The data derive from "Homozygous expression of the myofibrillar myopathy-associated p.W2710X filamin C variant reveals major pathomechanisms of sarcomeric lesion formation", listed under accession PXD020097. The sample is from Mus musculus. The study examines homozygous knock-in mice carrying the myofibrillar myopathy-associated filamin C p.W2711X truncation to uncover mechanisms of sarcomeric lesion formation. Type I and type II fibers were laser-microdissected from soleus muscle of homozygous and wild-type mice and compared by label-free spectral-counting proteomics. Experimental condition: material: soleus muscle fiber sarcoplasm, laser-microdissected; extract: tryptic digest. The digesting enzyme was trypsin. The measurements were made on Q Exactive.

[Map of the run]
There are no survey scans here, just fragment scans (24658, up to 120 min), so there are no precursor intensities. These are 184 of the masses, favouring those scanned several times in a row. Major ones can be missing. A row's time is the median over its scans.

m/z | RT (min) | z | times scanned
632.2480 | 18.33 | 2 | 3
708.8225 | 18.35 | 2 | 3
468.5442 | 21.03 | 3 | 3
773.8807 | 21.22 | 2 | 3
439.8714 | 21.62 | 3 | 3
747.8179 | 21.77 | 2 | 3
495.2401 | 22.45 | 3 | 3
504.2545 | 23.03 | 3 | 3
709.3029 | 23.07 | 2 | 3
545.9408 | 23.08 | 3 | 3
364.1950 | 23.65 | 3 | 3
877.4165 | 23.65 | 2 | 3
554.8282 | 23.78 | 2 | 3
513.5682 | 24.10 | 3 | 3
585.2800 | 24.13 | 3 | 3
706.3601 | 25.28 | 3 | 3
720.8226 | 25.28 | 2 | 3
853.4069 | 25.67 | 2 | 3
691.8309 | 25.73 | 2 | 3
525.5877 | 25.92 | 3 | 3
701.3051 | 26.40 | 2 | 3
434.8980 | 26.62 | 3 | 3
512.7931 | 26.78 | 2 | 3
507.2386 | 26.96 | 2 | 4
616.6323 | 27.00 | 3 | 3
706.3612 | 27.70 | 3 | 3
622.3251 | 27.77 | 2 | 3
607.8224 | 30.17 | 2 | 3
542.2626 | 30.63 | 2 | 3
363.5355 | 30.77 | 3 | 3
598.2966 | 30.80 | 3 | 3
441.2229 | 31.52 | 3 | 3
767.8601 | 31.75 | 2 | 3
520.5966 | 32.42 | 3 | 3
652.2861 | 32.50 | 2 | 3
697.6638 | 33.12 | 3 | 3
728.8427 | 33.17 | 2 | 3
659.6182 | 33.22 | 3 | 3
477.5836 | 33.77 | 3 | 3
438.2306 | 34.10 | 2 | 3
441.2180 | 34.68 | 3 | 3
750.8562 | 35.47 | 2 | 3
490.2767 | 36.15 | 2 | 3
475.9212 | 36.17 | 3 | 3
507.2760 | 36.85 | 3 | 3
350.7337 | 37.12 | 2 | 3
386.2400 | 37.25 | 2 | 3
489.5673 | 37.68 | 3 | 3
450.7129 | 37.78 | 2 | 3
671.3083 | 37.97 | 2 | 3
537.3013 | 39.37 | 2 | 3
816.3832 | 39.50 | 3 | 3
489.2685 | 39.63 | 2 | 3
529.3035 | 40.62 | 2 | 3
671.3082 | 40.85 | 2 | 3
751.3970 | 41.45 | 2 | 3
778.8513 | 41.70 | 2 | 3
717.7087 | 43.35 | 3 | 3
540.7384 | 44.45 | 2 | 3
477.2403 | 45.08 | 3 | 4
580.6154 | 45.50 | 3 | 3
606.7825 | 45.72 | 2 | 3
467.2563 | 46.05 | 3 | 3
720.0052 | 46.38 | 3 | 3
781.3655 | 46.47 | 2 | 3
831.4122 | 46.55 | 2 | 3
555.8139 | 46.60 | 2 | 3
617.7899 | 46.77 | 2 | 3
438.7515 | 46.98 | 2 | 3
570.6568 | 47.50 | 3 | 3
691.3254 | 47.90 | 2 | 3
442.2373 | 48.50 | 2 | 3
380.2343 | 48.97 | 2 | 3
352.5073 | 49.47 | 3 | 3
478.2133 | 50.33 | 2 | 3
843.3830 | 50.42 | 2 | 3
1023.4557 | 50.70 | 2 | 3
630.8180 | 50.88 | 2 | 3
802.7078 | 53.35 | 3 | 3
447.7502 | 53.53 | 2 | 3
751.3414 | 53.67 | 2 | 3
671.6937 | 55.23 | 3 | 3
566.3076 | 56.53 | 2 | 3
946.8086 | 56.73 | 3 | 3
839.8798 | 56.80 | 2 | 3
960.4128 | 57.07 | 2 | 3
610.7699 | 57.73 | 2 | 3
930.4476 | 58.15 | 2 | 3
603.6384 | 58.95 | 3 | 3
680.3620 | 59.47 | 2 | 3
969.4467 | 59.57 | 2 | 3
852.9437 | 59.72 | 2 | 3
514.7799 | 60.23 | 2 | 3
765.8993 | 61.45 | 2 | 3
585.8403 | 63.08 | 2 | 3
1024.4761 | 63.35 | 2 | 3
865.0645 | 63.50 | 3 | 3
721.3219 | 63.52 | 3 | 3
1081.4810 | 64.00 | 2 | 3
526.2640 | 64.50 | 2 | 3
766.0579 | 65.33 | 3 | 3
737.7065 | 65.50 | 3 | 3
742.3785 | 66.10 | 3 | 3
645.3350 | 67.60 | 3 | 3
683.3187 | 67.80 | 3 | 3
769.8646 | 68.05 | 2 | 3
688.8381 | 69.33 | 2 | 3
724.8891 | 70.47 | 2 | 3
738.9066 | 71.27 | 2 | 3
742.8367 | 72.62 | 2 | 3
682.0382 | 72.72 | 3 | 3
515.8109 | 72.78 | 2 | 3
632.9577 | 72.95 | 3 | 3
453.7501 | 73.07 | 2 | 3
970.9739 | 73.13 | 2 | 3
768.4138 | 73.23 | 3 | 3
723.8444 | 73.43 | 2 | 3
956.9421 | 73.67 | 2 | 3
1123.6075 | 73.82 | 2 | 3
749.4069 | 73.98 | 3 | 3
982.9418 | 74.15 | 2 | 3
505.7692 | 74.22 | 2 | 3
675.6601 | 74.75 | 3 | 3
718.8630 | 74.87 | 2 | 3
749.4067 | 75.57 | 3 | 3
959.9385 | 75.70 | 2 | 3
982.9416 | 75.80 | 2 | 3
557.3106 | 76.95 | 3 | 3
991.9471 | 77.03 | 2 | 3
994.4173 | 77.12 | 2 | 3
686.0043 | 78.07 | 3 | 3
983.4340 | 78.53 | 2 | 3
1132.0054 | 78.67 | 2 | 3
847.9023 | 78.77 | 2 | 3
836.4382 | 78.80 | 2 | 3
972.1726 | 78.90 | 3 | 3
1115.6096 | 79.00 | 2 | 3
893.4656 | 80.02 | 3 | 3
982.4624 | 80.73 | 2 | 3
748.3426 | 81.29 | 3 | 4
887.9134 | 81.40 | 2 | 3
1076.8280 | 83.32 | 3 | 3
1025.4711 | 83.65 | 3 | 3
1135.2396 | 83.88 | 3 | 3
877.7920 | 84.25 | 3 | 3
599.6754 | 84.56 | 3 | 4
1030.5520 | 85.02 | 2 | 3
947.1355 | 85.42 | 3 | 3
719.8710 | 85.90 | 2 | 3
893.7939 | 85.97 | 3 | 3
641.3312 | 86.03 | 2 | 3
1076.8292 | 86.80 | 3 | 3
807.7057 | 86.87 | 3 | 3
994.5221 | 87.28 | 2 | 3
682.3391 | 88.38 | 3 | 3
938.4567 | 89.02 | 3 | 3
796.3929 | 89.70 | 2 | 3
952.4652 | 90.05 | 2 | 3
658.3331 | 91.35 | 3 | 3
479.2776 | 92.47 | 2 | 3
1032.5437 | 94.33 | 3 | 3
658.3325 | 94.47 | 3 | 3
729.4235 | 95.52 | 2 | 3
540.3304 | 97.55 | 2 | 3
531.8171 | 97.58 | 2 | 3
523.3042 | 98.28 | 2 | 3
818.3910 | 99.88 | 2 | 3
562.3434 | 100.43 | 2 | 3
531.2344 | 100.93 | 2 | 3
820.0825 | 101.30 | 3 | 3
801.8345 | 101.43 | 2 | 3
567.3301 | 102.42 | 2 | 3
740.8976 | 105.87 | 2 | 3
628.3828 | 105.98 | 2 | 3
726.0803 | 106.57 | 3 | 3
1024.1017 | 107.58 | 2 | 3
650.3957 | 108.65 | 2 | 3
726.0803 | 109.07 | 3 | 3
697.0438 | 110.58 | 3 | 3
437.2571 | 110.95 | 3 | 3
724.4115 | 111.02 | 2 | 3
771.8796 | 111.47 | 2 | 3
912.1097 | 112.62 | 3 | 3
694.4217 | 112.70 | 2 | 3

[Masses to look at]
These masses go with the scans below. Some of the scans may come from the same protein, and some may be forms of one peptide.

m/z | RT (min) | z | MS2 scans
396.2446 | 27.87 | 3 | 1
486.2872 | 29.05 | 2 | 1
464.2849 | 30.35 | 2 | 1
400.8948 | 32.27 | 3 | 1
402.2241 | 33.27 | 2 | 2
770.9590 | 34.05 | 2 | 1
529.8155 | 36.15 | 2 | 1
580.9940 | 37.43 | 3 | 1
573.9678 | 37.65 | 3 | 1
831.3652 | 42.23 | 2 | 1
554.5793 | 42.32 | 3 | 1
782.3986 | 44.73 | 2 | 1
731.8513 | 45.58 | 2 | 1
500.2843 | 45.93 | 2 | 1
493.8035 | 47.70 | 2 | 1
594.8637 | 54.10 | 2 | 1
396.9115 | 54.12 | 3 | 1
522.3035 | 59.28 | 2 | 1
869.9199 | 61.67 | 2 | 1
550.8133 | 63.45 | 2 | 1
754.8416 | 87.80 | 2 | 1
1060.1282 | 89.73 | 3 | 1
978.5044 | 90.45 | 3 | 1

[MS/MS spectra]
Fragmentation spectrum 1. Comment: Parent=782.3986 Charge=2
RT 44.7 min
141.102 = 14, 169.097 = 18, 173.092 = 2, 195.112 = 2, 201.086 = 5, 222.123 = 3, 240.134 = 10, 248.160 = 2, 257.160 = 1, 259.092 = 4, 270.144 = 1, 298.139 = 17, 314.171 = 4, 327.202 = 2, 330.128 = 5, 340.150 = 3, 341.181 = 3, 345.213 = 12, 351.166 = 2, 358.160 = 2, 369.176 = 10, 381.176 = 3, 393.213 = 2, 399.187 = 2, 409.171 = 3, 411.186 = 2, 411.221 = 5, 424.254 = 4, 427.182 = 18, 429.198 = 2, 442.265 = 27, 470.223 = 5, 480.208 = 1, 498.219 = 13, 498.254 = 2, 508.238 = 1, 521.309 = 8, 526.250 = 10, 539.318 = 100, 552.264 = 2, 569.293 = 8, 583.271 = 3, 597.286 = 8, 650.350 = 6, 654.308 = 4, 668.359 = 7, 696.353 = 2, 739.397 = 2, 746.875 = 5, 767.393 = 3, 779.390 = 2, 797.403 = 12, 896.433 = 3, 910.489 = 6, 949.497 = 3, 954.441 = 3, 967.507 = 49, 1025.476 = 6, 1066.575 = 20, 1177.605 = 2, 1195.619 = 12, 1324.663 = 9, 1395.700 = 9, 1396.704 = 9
Match: APAEEVGIEEPPPTK (near certain, 99%)
From: Titin (Ttn, A2ASS6)
Explained peaks:
ion	m/z
y2	248.160
y3	345.213
y4	442.265
y5	539.318
y6	668.359
y7	797.403
y8	910.489
y9	967.507
y10	1066.575
y11	1195.619
y12	1324.663
y13	1395.700
y14++	746.875
b2	169.097
b3	240.134
b4	369.176
b5	498.219
b6	597.286
b7	654.308
b8	767.393
b9	896.433
b10	1025.476
y3-H2O	327.202
y4-H2O	424.254
y5-H2O	521.309
y6-H2O	650.350
y7-H2O	779.390
y9-H2O	949.497
y11-H2O	1177.605
b3-H2O	222.123
b4-H2O	351.166
b5-H2O	480.208
a2	141.102
a4	341.181
a5	470.223
a6	569.293
a8	739.397
internal AE-CO	173.092
internal PP	195.112
internal AE	201.086
internal EE	259.092
internal PAE	298.139
internal AEE	330.128
internal EEV-H2O	340.150
internal EEV	358.160
internal PPPT	393.213
internal PAEE	427.182
internal AEEV	429.198
internal PAEEV	526.250
internal PAEEVG	583.271
y13 M+1	1396.704

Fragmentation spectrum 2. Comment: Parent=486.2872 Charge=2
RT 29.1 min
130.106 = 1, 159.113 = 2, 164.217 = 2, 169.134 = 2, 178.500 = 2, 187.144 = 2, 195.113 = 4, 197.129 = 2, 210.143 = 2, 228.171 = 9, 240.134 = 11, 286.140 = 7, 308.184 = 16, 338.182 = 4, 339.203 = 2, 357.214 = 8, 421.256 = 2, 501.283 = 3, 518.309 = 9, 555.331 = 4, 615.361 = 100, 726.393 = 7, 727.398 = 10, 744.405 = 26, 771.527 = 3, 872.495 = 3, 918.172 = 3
Match: VKEPPVFR (near certain, 99%)
From: Titin (Ttn, A2ASS6)
Explained peaks:
ion	m/z
y3	421.256
y4	518.309
y5	615.361
y5++	308.184
y6	744.405
y7	872.495
b2	228.171
b3	357.214
y4-NH3	501.283
y6-H2O	726.393
b3-H2O	339.203
internal PV-CO	169.134
internal PP	195.113
internal PV	197.129

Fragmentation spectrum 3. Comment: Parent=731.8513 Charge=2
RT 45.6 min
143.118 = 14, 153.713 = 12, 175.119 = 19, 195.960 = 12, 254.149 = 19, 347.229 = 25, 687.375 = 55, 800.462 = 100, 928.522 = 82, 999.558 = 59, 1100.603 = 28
Match: DSC(+57.02)TAQLNIK(+27.99)ER (very likely, 90%)
From: Titin (Ttn, A2ASS6)
Explained peaks:
ion	m/z
y1	175.119
y5	687.375
y6	800.462
y7	928.522
y8	999.558
y9	1100.603

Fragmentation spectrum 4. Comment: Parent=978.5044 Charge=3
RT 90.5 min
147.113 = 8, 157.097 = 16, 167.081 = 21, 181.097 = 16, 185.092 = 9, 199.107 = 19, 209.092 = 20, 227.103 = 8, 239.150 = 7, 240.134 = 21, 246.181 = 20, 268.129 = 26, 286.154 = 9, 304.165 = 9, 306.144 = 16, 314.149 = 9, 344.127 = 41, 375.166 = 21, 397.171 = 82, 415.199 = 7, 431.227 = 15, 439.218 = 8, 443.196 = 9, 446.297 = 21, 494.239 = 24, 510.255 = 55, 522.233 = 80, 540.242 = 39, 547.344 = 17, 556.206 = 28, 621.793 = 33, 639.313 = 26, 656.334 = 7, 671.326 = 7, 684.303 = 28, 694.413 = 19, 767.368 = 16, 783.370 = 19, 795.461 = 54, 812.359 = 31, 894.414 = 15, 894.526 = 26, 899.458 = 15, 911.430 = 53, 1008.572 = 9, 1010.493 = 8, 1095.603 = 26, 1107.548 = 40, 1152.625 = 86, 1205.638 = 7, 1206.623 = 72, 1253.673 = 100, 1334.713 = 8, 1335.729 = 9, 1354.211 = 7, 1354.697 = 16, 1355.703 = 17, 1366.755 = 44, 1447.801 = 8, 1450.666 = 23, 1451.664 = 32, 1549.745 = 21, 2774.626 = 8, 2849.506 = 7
Match: EPPSFVQKPDPMDVLTGSNVTFTSIVK (near certain, 99%)
From: Titin (Ttn, A2ASS6)
Explained peaks:
ion	m/z
y1	147.113
y2	246.181
y4	446.297
y5	547.344
y6	694.413
y7	795.461
y8	894.526
y9	1008.572
y10	1095.603
y11	1152.625
y12	1253.673
y13	1366.755
y25++	1354.211
b2	227.103
b2-H2O	209.092
b3-H2O	306.144
b5-H2O	540.242
b6-H2O	639.313
b7-H2O	767.368
b10-H2O	1107.548
b13-H2O	1450.666
b14-H2O	1549.745
b17-NH3++	911.430
a2	199.107
internal PS-CO	157.097
internal PS-H2O	167.081
internal PS	185.092
internal DPM	344.127
internal PSFV	431.227
internal PMDV	443.196
internal PDPMD	556.206
b13-H2O M+1	1451.664

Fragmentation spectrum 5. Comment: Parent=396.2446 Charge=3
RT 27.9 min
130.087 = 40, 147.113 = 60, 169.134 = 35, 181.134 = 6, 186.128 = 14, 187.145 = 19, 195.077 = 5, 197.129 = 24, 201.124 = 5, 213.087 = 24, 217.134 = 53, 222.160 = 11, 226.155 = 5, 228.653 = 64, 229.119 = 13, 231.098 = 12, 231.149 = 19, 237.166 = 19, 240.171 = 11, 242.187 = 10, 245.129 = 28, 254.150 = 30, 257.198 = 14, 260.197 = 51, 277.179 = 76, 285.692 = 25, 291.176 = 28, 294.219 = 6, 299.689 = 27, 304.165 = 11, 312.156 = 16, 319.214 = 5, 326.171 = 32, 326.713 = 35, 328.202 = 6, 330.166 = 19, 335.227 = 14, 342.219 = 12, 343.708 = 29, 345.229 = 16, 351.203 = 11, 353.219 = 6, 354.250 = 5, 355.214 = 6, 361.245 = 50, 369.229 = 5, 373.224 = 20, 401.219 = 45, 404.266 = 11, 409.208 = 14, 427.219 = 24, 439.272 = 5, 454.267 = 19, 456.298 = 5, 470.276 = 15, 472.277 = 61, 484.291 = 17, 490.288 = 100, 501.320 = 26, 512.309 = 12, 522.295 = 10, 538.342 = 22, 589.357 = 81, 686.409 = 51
Match: KKPFPVETLK (near certain, 99%)
From: Titin (Ttn, A2ASS6)
Explained peaks:
ion	m/z
y1	147.113
y2	260.197
y3	361.245
y4	490.288
y5	589.357
y6	686.409
y6++	343.708
b2	257.198
b3	354.250
b4	501.320
b5++	299.689
y1-NH3	130.087
y2-H2O	242.187
y4-H2O	472.277
b2-NH3	240.171
b4-NH3	484.291
b5-NH3++	291.176
internal PV-CO	169.134
internal PV	197.129
internal VE-CO	201.124
internal ET-H2O	213.087
internal PF-CO	217.134
internal KP	226.155
internal VE	229.119
internal ET	231.098
internal PF	245.129
internal VET-H2O	312.156
internal PVE	326.171
internal VET	330.166
internal KPF	373.224
internal PVET	427.219
internal KPFP	470.276

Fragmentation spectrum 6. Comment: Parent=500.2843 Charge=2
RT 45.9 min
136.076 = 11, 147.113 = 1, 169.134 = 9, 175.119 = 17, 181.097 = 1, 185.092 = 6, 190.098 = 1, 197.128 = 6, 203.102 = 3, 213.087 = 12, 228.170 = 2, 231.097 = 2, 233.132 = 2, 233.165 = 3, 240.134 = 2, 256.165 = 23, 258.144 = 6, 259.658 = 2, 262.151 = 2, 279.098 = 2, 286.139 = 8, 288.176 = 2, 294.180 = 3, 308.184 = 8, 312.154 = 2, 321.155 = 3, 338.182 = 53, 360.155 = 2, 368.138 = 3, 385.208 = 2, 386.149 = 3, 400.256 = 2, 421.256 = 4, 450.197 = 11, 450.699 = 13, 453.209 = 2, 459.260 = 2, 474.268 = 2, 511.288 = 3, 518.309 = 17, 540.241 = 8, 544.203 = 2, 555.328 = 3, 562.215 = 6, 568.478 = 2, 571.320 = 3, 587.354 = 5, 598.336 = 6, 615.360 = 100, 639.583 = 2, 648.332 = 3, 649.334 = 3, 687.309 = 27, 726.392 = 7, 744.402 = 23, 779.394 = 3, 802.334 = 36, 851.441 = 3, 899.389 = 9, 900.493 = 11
Compared with scan 2, the neutral mass is about 27.99 Da heavier. Recurring here: scan 2's y3, y4, y5, y5++ and y6. Shifted by that mass: that scan's b2 to 256.165, b3 to 385.208, y7 to 900.493.
Match: VK(+27.99)EPPVFR (very likely, 90%)
From: Titin (Ttn, A2ASS6)
Explained peaks:
ion	m/z
y1	175.119
y3	421.256
y4	518.309
y4++	259.658
y5	615.360
y5++	308.184
y6	744.402
y7	900.493
b2	256.165
b3	385.208
y5-NH3	598.336
y6-H2O	726.392
a2	228.170
internal PV-CO	169.134
internal PV	197.128
internal K(+27.99)E-CO	258.144
internal K(+27.99)E	286.139
internal PPV	294.180

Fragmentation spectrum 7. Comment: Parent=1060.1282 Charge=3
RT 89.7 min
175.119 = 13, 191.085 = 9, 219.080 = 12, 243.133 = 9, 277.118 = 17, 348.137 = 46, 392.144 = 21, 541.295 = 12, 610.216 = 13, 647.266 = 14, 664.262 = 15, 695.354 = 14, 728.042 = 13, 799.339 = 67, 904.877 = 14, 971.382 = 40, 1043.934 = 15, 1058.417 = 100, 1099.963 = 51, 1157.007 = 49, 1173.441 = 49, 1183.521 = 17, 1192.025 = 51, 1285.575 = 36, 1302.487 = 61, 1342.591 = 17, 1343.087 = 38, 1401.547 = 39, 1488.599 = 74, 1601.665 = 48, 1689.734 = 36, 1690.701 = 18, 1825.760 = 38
Match: MSFEDSVAILEMHSLSVEDSGDYTC(+57.02)EAR (near certain, 99%)
From: Titin (Ttn, A2ASS6)
Explained peaks:
ion	m/z
y1	175.119
y6	799.339
y8	971.382
y9	1058.417
y10	1173.441
y11	1302.487
y12	1401.547
y13	1488.599
y14	1601.665
y16	1825.760
y19++	1099.963
y21++	1192.025
y24++	1342.591
b2	219.080
b5	610.216
y16-NH3++	904.877
y21-NH3++	1183.521
b3-H2O	348.137
a2	191.085
internal LE	243.133
internal FE	277.118
internal FED	392.144
y24++ M+1	1343.087

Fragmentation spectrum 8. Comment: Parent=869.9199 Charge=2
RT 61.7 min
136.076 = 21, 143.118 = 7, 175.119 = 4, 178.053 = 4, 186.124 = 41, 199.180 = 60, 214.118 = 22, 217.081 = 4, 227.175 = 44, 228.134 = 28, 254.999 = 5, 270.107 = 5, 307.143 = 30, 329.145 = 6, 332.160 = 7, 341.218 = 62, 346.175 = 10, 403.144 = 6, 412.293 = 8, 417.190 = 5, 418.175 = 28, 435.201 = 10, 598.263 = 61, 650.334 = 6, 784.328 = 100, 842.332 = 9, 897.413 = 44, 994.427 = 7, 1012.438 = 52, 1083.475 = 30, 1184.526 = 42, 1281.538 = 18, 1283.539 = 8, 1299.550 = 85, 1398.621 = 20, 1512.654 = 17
Match: ILNVDTADIGEYQC(+57.02)K (near certain, 99%)
From: Titin (Ttn, A2ASS6)
Explained peaks:
ion	m/z
y2	307.143
y3	435.201
y4	598.263
y6	784.328
y7	897.413
y8	1012.438
y9	1083.475
y10	1184.526
y11	1299.550
y12	1398.621
y13	1512.654
b2	227.175
b3	341.218
y3-H2O	417.190
y3-NH3	418.175
y8-H2O	994.427
y11-H2O	1281.538
a2	199.180
internal NV-CO	186.124
internal NV	214.118
internal DT	217.081
internal LN	228.134
internal NVD	329.145
internal DTAD	403.144
Imm-Y	136.076

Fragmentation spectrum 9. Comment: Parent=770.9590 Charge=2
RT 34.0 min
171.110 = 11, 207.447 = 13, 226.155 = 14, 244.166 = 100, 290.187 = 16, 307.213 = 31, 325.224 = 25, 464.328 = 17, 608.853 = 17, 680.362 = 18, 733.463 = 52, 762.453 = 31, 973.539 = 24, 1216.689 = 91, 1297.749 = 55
Match: KPVPEEKPPVPVPK (very likely, 90%)
From: Titin (Ttn, A2ASS6)
Explained peaks:
ion	m/z
y2	244.166
y7	733.463
y11	1216.689
y11++	608.853
b2	226.155
b3	325.224
b6	680.362
b12	1297.749
b3-H2O	307.213
p-NH3++	762.453

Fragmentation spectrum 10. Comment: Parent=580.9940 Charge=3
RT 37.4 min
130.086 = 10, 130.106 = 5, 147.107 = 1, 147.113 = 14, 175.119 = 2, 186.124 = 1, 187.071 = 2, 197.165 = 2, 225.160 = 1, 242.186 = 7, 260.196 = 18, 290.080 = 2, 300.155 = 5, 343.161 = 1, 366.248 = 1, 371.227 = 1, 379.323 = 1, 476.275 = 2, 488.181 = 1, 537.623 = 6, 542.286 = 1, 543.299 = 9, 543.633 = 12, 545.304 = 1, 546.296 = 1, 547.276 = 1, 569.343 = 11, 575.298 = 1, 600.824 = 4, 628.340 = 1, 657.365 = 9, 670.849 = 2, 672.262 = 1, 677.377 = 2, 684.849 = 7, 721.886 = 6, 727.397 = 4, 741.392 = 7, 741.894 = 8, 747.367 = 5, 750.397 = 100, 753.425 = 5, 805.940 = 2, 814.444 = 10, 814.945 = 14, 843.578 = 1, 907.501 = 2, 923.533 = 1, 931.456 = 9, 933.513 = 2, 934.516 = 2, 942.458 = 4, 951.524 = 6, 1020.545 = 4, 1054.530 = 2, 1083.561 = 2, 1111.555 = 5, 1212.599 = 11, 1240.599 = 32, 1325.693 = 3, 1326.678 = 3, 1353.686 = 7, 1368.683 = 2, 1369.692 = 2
Match: LKGELLRPSPTC(+57.02)EIK (near certain, 99%)
From: Titin (Ttn, A2ASS6)
Explained peaks:
ion	m/z
y1	147.113
y2	260.196
y6	747.367
y8	931.456
y10++	600.824
y11++	657.365
y12++	721.886
y13++	750.397
y14++	814.444
y14+++	543.299
b2	242.186
b13++	741.392
y1-NH3	130.086
y3-H2O	371.227
b2-NH3	225.160
internal KG	186.124
internal GE	187.071
internal C(+57.02)E	290.080
internal GEL	300.155
internal PTC(+57.02)E	488.181
internal PSPTC(+57.02)E	672.262
y14+++ M+1	543.633
b13++ M+1	741.894
y14++ M+1	814.945

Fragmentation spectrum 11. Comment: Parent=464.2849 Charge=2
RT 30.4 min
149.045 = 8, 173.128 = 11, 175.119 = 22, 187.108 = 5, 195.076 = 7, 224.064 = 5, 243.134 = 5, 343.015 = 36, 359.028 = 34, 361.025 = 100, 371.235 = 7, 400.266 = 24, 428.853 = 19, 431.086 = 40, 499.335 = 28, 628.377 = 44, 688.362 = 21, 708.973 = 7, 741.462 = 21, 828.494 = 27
Match: VSIEVPKR (near certain, 99%)
From: Titin (Ttn, A2ASS6)
Explained peaks:
ion	m/z
y1	175.119
y3	400.266
y4	499.335
y5	628.377
y6	741.462
y6++	371.235
y7	828.494
b2	187.108

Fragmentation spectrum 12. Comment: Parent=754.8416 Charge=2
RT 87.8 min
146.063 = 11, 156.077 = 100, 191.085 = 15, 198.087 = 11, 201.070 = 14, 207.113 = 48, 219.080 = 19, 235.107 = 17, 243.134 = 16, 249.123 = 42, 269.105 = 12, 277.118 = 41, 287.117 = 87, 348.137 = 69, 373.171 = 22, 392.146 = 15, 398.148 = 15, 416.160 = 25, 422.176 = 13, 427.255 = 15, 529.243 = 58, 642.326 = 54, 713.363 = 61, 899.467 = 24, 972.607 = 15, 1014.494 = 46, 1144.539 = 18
Match: MSFEDSVAILEMH (near certain, 99%)
From: Titin (Ttn, A2ASS6)
Explained peaks:
ion	m/z
y1	156.077
y2	287.117
y3	416.160
y4	529.243
y5	642.326
y6	713.363
y8	899.467
y9	1014.494
b2	219.080
y2-H2O	269.105
y3-H2O	398.148
b2-H2O	201.070
b3-H2O	348.137
a2	191.085
internal SF-CO	207.113
internal SF	235.107
internal LE	243.134
internal FE-CO	249.123
internal FE	277.118
internal DSVA	373.171
internal FED	392.146
internal AILE	427.255

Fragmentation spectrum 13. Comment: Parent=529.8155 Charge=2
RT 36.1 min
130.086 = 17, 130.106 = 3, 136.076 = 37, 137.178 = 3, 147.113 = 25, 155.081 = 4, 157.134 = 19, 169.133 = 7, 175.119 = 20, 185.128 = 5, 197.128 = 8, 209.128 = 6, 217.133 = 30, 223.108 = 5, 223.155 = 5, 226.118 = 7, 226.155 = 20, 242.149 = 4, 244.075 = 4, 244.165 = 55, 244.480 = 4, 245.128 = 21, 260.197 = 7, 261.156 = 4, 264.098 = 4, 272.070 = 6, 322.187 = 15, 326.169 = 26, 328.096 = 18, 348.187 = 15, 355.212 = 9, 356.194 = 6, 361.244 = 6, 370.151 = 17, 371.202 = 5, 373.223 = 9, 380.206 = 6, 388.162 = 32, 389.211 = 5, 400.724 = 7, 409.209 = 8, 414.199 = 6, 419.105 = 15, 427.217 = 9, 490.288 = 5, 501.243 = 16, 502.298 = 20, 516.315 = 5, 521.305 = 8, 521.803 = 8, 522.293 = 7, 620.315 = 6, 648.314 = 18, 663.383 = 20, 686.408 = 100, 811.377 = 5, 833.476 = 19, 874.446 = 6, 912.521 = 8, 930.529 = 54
Compared with scan 5, this peptide measures about 128.10 Da lighter. The peaks in common include that scan's y1, y2, y3, y4 and y6. Shifted by that mass: that scan's b3 to 226.155 (b2 here), b4 to 373.223 (b3 here).
Match: KPFPVETLK (near certain, 99%)
From: Titin (Ttn, A2ASS6)
Explained peaks:
ion	m/z
y1	147.113
y2	260.197
y3	361.244
y4	490.288
y6	686.408
y7	833.476
y8	930.529
b2	226.155
b3	373.223
b8	912.521
y1-NH3	130.086
b2-NH3	209.128
b3-H2O	355.212
b3-NH3	356.194
p-NH3++	521.305
internal PVE	326.169
internal PVET	427.217
p-NH3++ M+1	521.803

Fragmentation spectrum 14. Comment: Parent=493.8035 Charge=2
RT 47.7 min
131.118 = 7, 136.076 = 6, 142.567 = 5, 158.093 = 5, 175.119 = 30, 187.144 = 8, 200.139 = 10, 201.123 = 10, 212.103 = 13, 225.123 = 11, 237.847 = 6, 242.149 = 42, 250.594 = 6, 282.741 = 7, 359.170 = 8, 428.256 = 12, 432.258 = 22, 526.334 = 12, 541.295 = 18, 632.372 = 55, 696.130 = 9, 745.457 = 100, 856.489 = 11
Match: IQISITK(+27.99)R (likely, 80%); alternatively IQISIT(+27.99)KR (long shot, 5%)
These differ only in where the modification sits.
From: Titin (Ttn, A2ASS6)
Explained peaks, taking the likeliest candidate:
ion	m/z
y1	175.119
y3	432.258
y5	632.372
y6	745.457
b2	242.149
y1-NH3	158.093
y7-NH3	856.489
y7-H2O++	428.256
b2-NH3	225.123
internal IS	201.123

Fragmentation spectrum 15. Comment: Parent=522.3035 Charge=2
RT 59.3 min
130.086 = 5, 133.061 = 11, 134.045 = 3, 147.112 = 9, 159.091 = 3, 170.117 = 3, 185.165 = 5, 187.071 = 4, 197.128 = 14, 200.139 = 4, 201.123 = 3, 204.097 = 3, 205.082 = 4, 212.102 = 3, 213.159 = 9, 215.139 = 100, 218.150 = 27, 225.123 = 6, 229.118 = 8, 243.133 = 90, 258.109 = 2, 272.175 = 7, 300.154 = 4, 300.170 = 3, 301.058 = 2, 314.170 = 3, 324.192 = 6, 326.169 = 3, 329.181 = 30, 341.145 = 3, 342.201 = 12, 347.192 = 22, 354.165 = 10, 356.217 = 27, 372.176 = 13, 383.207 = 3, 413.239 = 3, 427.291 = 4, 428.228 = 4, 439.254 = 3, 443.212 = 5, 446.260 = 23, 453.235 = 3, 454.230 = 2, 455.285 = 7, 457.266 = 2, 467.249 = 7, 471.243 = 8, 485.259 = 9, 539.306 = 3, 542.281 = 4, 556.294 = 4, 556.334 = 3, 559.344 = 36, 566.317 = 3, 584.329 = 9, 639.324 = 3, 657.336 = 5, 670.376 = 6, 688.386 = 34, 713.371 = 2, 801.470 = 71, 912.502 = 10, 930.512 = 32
Match: IELELVEAK (near certain, 99%)
From: Titin (Ttn, A2ASS6)
Explained peaks:
ion	m/z
y1	147.112
y2	218.150
y3	347.192
y4	446.260
y5	559.344
y6	688.386
y7	801.470
y8	930.512
b2	243.133
b3	356.217
b4	485.259
y1-NH3	130.086
y2-H2O	200.139
y2-NH3	201.123
y3-H2O	329.181
y6-H2O	670.376
y8-H2O	912.502
b2-H2O	225.123
b4-H2O	467.249
a2	215.139
a4	457.266
internal LV-CO	185.165
internal LV	213.159
internal VE	229.118
internal VEA	300.154
internal ELV-H2O	324.192
internal ELV	342.201
internal ELE-H2O	354.165
internal ELE	372.176
internal LVEA	413.239
internal LELV	455.285
internal ELVE	471.243

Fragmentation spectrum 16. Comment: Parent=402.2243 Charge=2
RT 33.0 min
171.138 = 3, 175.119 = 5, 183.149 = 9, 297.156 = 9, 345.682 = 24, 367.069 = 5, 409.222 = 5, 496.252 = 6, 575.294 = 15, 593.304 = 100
Match: LPPSFSR (near certain, 99%)
From: Titin (Ttn, A2ASS6)
Explained peaks:
ion	m/z
y1	175.119
y3	409.222
y4	496.252
y5	593.304
y5++	297.156
y6++	345.682
y5-H2O	575.294
a2	183.149

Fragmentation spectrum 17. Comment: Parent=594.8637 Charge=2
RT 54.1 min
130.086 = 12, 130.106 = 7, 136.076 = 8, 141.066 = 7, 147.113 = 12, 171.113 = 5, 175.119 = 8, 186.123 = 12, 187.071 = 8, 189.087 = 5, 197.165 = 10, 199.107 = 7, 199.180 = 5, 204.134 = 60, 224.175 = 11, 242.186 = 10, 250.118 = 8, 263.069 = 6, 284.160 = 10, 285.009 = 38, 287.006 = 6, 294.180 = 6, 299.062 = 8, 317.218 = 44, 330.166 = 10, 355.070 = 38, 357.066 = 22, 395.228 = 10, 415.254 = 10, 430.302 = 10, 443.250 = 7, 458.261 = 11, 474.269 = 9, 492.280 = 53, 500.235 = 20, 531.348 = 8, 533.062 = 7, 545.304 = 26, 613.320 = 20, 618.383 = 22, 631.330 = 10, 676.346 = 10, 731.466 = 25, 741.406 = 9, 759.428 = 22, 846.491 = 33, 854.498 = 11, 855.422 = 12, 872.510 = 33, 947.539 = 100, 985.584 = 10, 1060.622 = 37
Match: KLTDISTIIGK (near certain, 99%)
From: Titin (Ttn, A2ASS6)
Explained peaks:
ion	m/z
y1	147.113
y2	204.134
y3	317.218
y4	430.302
y5	531.348
y6	618.383
y7	731.466
y8	846.491
y9	947.539
y9++	474.269
y10	1060.622
b2	242.186
b4	458.261
b7	759.428
b8	872.510
b9	985.584
y1-NH3	130.086
y2-H2O	186.123
b2-H2O	224.175
b7-H2O	741.406
b8-H2O	854.498
internal IG	171.113
internal ST	189.087
internal LTD	330.166
internal ISTI	415.254
internal LTDI	443.250

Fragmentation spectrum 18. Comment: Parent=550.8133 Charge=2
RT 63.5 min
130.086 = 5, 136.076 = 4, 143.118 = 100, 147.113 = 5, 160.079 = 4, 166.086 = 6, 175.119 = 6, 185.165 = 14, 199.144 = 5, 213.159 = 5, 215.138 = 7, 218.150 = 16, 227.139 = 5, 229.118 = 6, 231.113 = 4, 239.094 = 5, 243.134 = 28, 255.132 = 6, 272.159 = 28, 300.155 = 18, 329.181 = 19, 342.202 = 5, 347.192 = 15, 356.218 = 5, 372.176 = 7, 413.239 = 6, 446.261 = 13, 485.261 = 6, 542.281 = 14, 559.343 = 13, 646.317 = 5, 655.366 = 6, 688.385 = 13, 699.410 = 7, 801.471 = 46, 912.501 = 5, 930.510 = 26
Against scan 15, the neutral mass is about 57.02 Da heavier. Recurring here: that scan's y1, y2, y3, y4, y5, y6, y7 and y8. Moved by the same mass: scan 15's b2 to 300.155, b3 to 413.239, b4 to 542.281.
Match: (+57.02)-IELELVEAK (very likely, 90%)
From: Titin (Ttn, A2ASS6)
Explained peaks:
ion	m/z
y1	147.113
y2	218.150
y3	347.192
y4	446.261
y5	559.343
y6	688.385
y7	801.471
y8	930.510
b2	300.155
b3	413.239
b4	542.281
b5	655.366
y1-NH3	130.086
y3-H2O	329.181
y8-H2O	912.501
a1	143.118
a2	272.159
internal LV-CO	185.165
internal LV	213.159
internal EL-CO	215.138
internal VE	229.118
internal EL	243.134
internal ELV	342.202
internal LEL	356.218
internal ELE	372.176
internal ELEL	485.261

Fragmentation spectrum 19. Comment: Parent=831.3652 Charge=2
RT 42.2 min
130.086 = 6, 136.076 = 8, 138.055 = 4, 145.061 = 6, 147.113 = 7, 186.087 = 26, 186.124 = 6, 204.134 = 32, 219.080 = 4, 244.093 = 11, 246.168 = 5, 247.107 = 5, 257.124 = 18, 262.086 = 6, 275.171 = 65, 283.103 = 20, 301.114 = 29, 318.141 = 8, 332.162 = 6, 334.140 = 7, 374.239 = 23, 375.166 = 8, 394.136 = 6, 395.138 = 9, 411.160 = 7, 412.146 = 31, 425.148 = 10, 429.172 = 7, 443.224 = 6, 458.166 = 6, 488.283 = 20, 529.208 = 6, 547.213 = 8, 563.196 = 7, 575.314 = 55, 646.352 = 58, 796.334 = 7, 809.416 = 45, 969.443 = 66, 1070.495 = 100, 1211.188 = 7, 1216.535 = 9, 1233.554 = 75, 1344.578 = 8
Match: GDAGQYTC(+57.02)YASNVAGK (near certain, 99%)
From: Titin (Ttn, A2ASS6)
Explained peaks:
ion	m/z
y1	147.113
y2	204.134
y3	275.171
y4	374.239
y5	488.283
y6	575.314
y7	646.352
y8	809.416
y9	969.443
y10	1070.495
y11	1233.554
b3	244.093
b4	301.114
b5	429.172
y1-NH3	130.086
y2-H2O	186.124
y11-NH3	1216.535
y12-NH3	1344.578
b4-H2O	283.103
b5-H2O	411.160
b5-NH3	412.146
a2	145.061
internal GQ	186.087
internal AGQ	257.124
internal TC(+57.02)	262.086
internal C(+57.02)YA	395.138
internal YTC(+57.02)	425.148
Imm-Y	136.076

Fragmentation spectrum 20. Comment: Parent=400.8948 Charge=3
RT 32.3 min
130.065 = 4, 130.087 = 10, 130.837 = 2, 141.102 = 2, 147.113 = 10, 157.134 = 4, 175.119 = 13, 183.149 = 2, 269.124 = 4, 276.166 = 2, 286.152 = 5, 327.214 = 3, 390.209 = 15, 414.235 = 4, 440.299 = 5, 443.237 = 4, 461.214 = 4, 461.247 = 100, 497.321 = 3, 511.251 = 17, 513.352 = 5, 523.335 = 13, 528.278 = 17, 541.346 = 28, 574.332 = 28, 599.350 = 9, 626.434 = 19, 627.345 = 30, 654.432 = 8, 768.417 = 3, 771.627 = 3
Match: KN(+0.98)GINVIASQR (very likely, 95%)
From: Titin (Ttn, A2ASS6)
Explained peaks:
ion	m/z
y1	175.119
y3	390.209
y4	461.247
y5	574.332
b4	414.235
b5	528.278
b6	627.345
y2-NH3	286.152
y4-H2O	443.237
b5-NH3	511.251
a6	599.350

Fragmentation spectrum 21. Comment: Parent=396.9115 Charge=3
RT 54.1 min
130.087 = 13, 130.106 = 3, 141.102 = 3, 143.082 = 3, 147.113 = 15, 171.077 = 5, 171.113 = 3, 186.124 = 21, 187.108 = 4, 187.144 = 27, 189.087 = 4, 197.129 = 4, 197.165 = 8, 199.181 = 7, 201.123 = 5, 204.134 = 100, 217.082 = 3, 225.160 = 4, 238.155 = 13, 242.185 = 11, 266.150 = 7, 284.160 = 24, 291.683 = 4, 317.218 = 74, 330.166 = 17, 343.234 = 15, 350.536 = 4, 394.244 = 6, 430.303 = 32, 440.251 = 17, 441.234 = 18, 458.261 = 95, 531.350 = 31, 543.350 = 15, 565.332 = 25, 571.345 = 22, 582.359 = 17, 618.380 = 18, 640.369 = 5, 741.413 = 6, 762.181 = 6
The same neutral mass as scan 17, at another charge and at about the same time. Recurring here: scan 17's b2, b4, y1, y2, y3, y4, y5 and y6.
Match: KLTDISTIIGK (near certain, 99%)
From: Titin (Ttn, A2ASS6)
Explained peaks:
ion	m/z
y1	147.113
y2	204.134
y3	317.218
y4	430.303
y5	531.350
y6	618.380
b2	242.185
b3	343.234
b4	458.261
b5	571.345
y1-NH3	130.087
y2-H2O	186.124
y2-NH3	187.108
b2-NH3	225.160
b4-H2O	440.251
b4-NH3	441.234
b6-H2O	640.369
b7-H2O	741.413
a5	543.350
internal ST-H2O	171.077
internal IG	171.113
internal ST	189.087
internal IS	201.123
internal TD	217.082
internal LTD	330.166

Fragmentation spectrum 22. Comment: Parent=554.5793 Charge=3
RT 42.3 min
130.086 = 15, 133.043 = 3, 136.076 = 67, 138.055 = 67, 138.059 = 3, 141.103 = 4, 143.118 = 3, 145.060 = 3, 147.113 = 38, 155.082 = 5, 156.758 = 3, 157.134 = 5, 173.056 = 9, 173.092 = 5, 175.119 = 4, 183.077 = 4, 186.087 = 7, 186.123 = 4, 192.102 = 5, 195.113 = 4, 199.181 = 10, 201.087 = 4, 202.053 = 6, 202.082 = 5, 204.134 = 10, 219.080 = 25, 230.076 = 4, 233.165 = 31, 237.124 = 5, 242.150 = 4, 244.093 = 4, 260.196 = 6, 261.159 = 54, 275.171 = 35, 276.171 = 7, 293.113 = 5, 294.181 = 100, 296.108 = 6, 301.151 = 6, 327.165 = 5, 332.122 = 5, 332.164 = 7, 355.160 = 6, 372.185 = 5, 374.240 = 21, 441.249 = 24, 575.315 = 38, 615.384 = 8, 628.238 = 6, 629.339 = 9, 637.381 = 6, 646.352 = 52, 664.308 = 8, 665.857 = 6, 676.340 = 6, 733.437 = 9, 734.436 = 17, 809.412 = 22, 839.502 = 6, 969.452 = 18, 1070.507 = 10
Same neutral mass as scan 19, in a different charge state and at about the same time. The peaks in common include that scan's y1, y2, y3, y4, y6, y7, y8 and y9.
Match: GDAGQYTC(+57.02)YASNVAGK (near certain, 99%)
From: Titin (Ttn, A2ASS6)
Explained peaks:
ion	m/z
y1	147.113
y2	204.134
y3	275.171
y4	374.240
y6	575.315
y7	646.352
y8	809.412
y9	969.452
b2	173.056
b3	244.093
y1-NH3	130.086
y2-H2O	186.123
a2	145.060
internal SNV	301.151
internal ASNV	372.185
Imm-C(cam)	133.043
Imm-Y	136.076

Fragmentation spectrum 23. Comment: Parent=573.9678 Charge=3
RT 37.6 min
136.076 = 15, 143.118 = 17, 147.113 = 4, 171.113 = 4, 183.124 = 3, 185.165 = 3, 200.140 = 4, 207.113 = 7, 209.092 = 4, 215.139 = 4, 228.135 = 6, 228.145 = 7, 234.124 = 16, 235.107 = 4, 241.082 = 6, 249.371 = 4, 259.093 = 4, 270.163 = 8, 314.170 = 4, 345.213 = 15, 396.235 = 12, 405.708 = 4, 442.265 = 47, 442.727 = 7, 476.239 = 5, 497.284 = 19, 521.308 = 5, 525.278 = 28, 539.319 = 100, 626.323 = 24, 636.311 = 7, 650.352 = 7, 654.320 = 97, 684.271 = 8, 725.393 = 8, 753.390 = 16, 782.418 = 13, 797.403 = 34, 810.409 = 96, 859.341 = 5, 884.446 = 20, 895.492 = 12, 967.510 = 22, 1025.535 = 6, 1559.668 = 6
Relative to scan 1, this peptide measures about 156.10 Da heavier. Recurring here: that scan's y3, y4, y5, y7 and y9. Moved by the same mass: scan 1's b3 to 396.235 (b4 here), b4 to 525.278 (b5 here), b5 to 654.320 (b6 here), b6 to 753.390 (b7 here), b7 to 810.409 (b8 here).
Match: RAPAEEVGIEEPPPTK (near certain, 99%)
From: Titin (Ttn, A2ASS6)
Explained peaks:
ion	m/z
y1	147.113
y3	345.213
y4	442.265
y5	539.319
y5++	270.163
y7	797.403
y9	967.510
b2	228.145
b4	396.235
b5	525.278
b6	654.320
b7	753.390
b8	810.409
b8++	405.708
y5-H2O	521.308
y6-H2O	650.352
b6-H2O	636.311
a5	497.284
a6	626.323
a7	725.393
a8	782.418
internal GI-CO	143.118
internal GI	171.113
internal EE-H2O	241.082
internal EE	259.093

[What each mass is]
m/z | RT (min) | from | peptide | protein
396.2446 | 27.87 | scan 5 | KKPFPVETLK | Ttn
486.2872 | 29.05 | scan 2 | VKEPPVFR | Ttn
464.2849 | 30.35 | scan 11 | VSIEVPKR | Ttn
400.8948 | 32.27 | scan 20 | KN(+0.98)GINVIASQR | Ttn
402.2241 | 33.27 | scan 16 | LPPSFSR | Ttn
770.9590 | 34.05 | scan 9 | KPVPEEKPPVPVPK | Ttn
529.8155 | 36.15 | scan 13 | KPFPVETLK | Ttn
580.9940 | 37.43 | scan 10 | LKGELLRPSPTC(+57.02)EIK | Ttn
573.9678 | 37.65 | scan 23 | RAPAEEVGIEEPPPTK | Ttn
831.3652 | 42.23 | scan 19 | GDAGQYTC(+57.02)YASNVAGK | Ttn
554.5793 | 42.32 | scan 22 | GDAGQYTC(+57.02)YASNVAGK | Ttn
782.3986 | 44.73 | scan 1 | APAEEVGIEEPPPTK | Ttn
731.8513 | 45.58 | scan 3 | DSC(+57.02)TAQLNIK(+27.99)ER | Ttn
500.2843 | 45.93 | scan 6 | VK(+27.99)EPPVFR | Ttn
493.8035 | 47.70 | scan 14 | IQISITK(+27.99)R (site uncertain) | Ttn
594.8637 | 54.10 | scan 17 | KLTDISTIIGK | Ttn
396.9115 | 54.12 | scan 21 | KLTDISTIIGK | Ttn
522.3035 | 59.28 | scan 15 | IELELVEAK | Ttn
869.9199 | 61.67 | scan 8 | ILNVDTADIGEYQC(+57.02)K | Ttn
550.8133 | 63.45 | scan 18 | (+57.02)-IELELVEAK | Ttn
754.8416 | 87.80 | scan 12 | MSFEDSVAILEMH | Ttn
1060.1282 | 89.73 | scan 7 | MSFEDSVAILEMHSLSVEDSGDYTC(+57.02)EAR | Ttn
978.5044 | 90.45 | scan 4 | EPPSFVQKPDPMDVLTGSNVTFTSIVK | Ttn

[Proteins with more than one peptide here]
- Scans 1, 2, 3, 4, 5, 6, 7, 8, 9, 10, 11, 12, 13, 14, 15, 16, 17, 18, 19, 20, 21, 22 and 23: 19 peptides of Titin (Ttn, A2ASS6). These scans cover residues 8165-8180, 8242-8269, 8283-8300, 8346-8360, 8385-8395, 8661-8687, 8791-8801, 8943-8949, 9122-9133, 10493-10508, 10578-10585, 10724-10731, 10914-10927, 11299-11307 and 13220-13234 of its 35213 residues.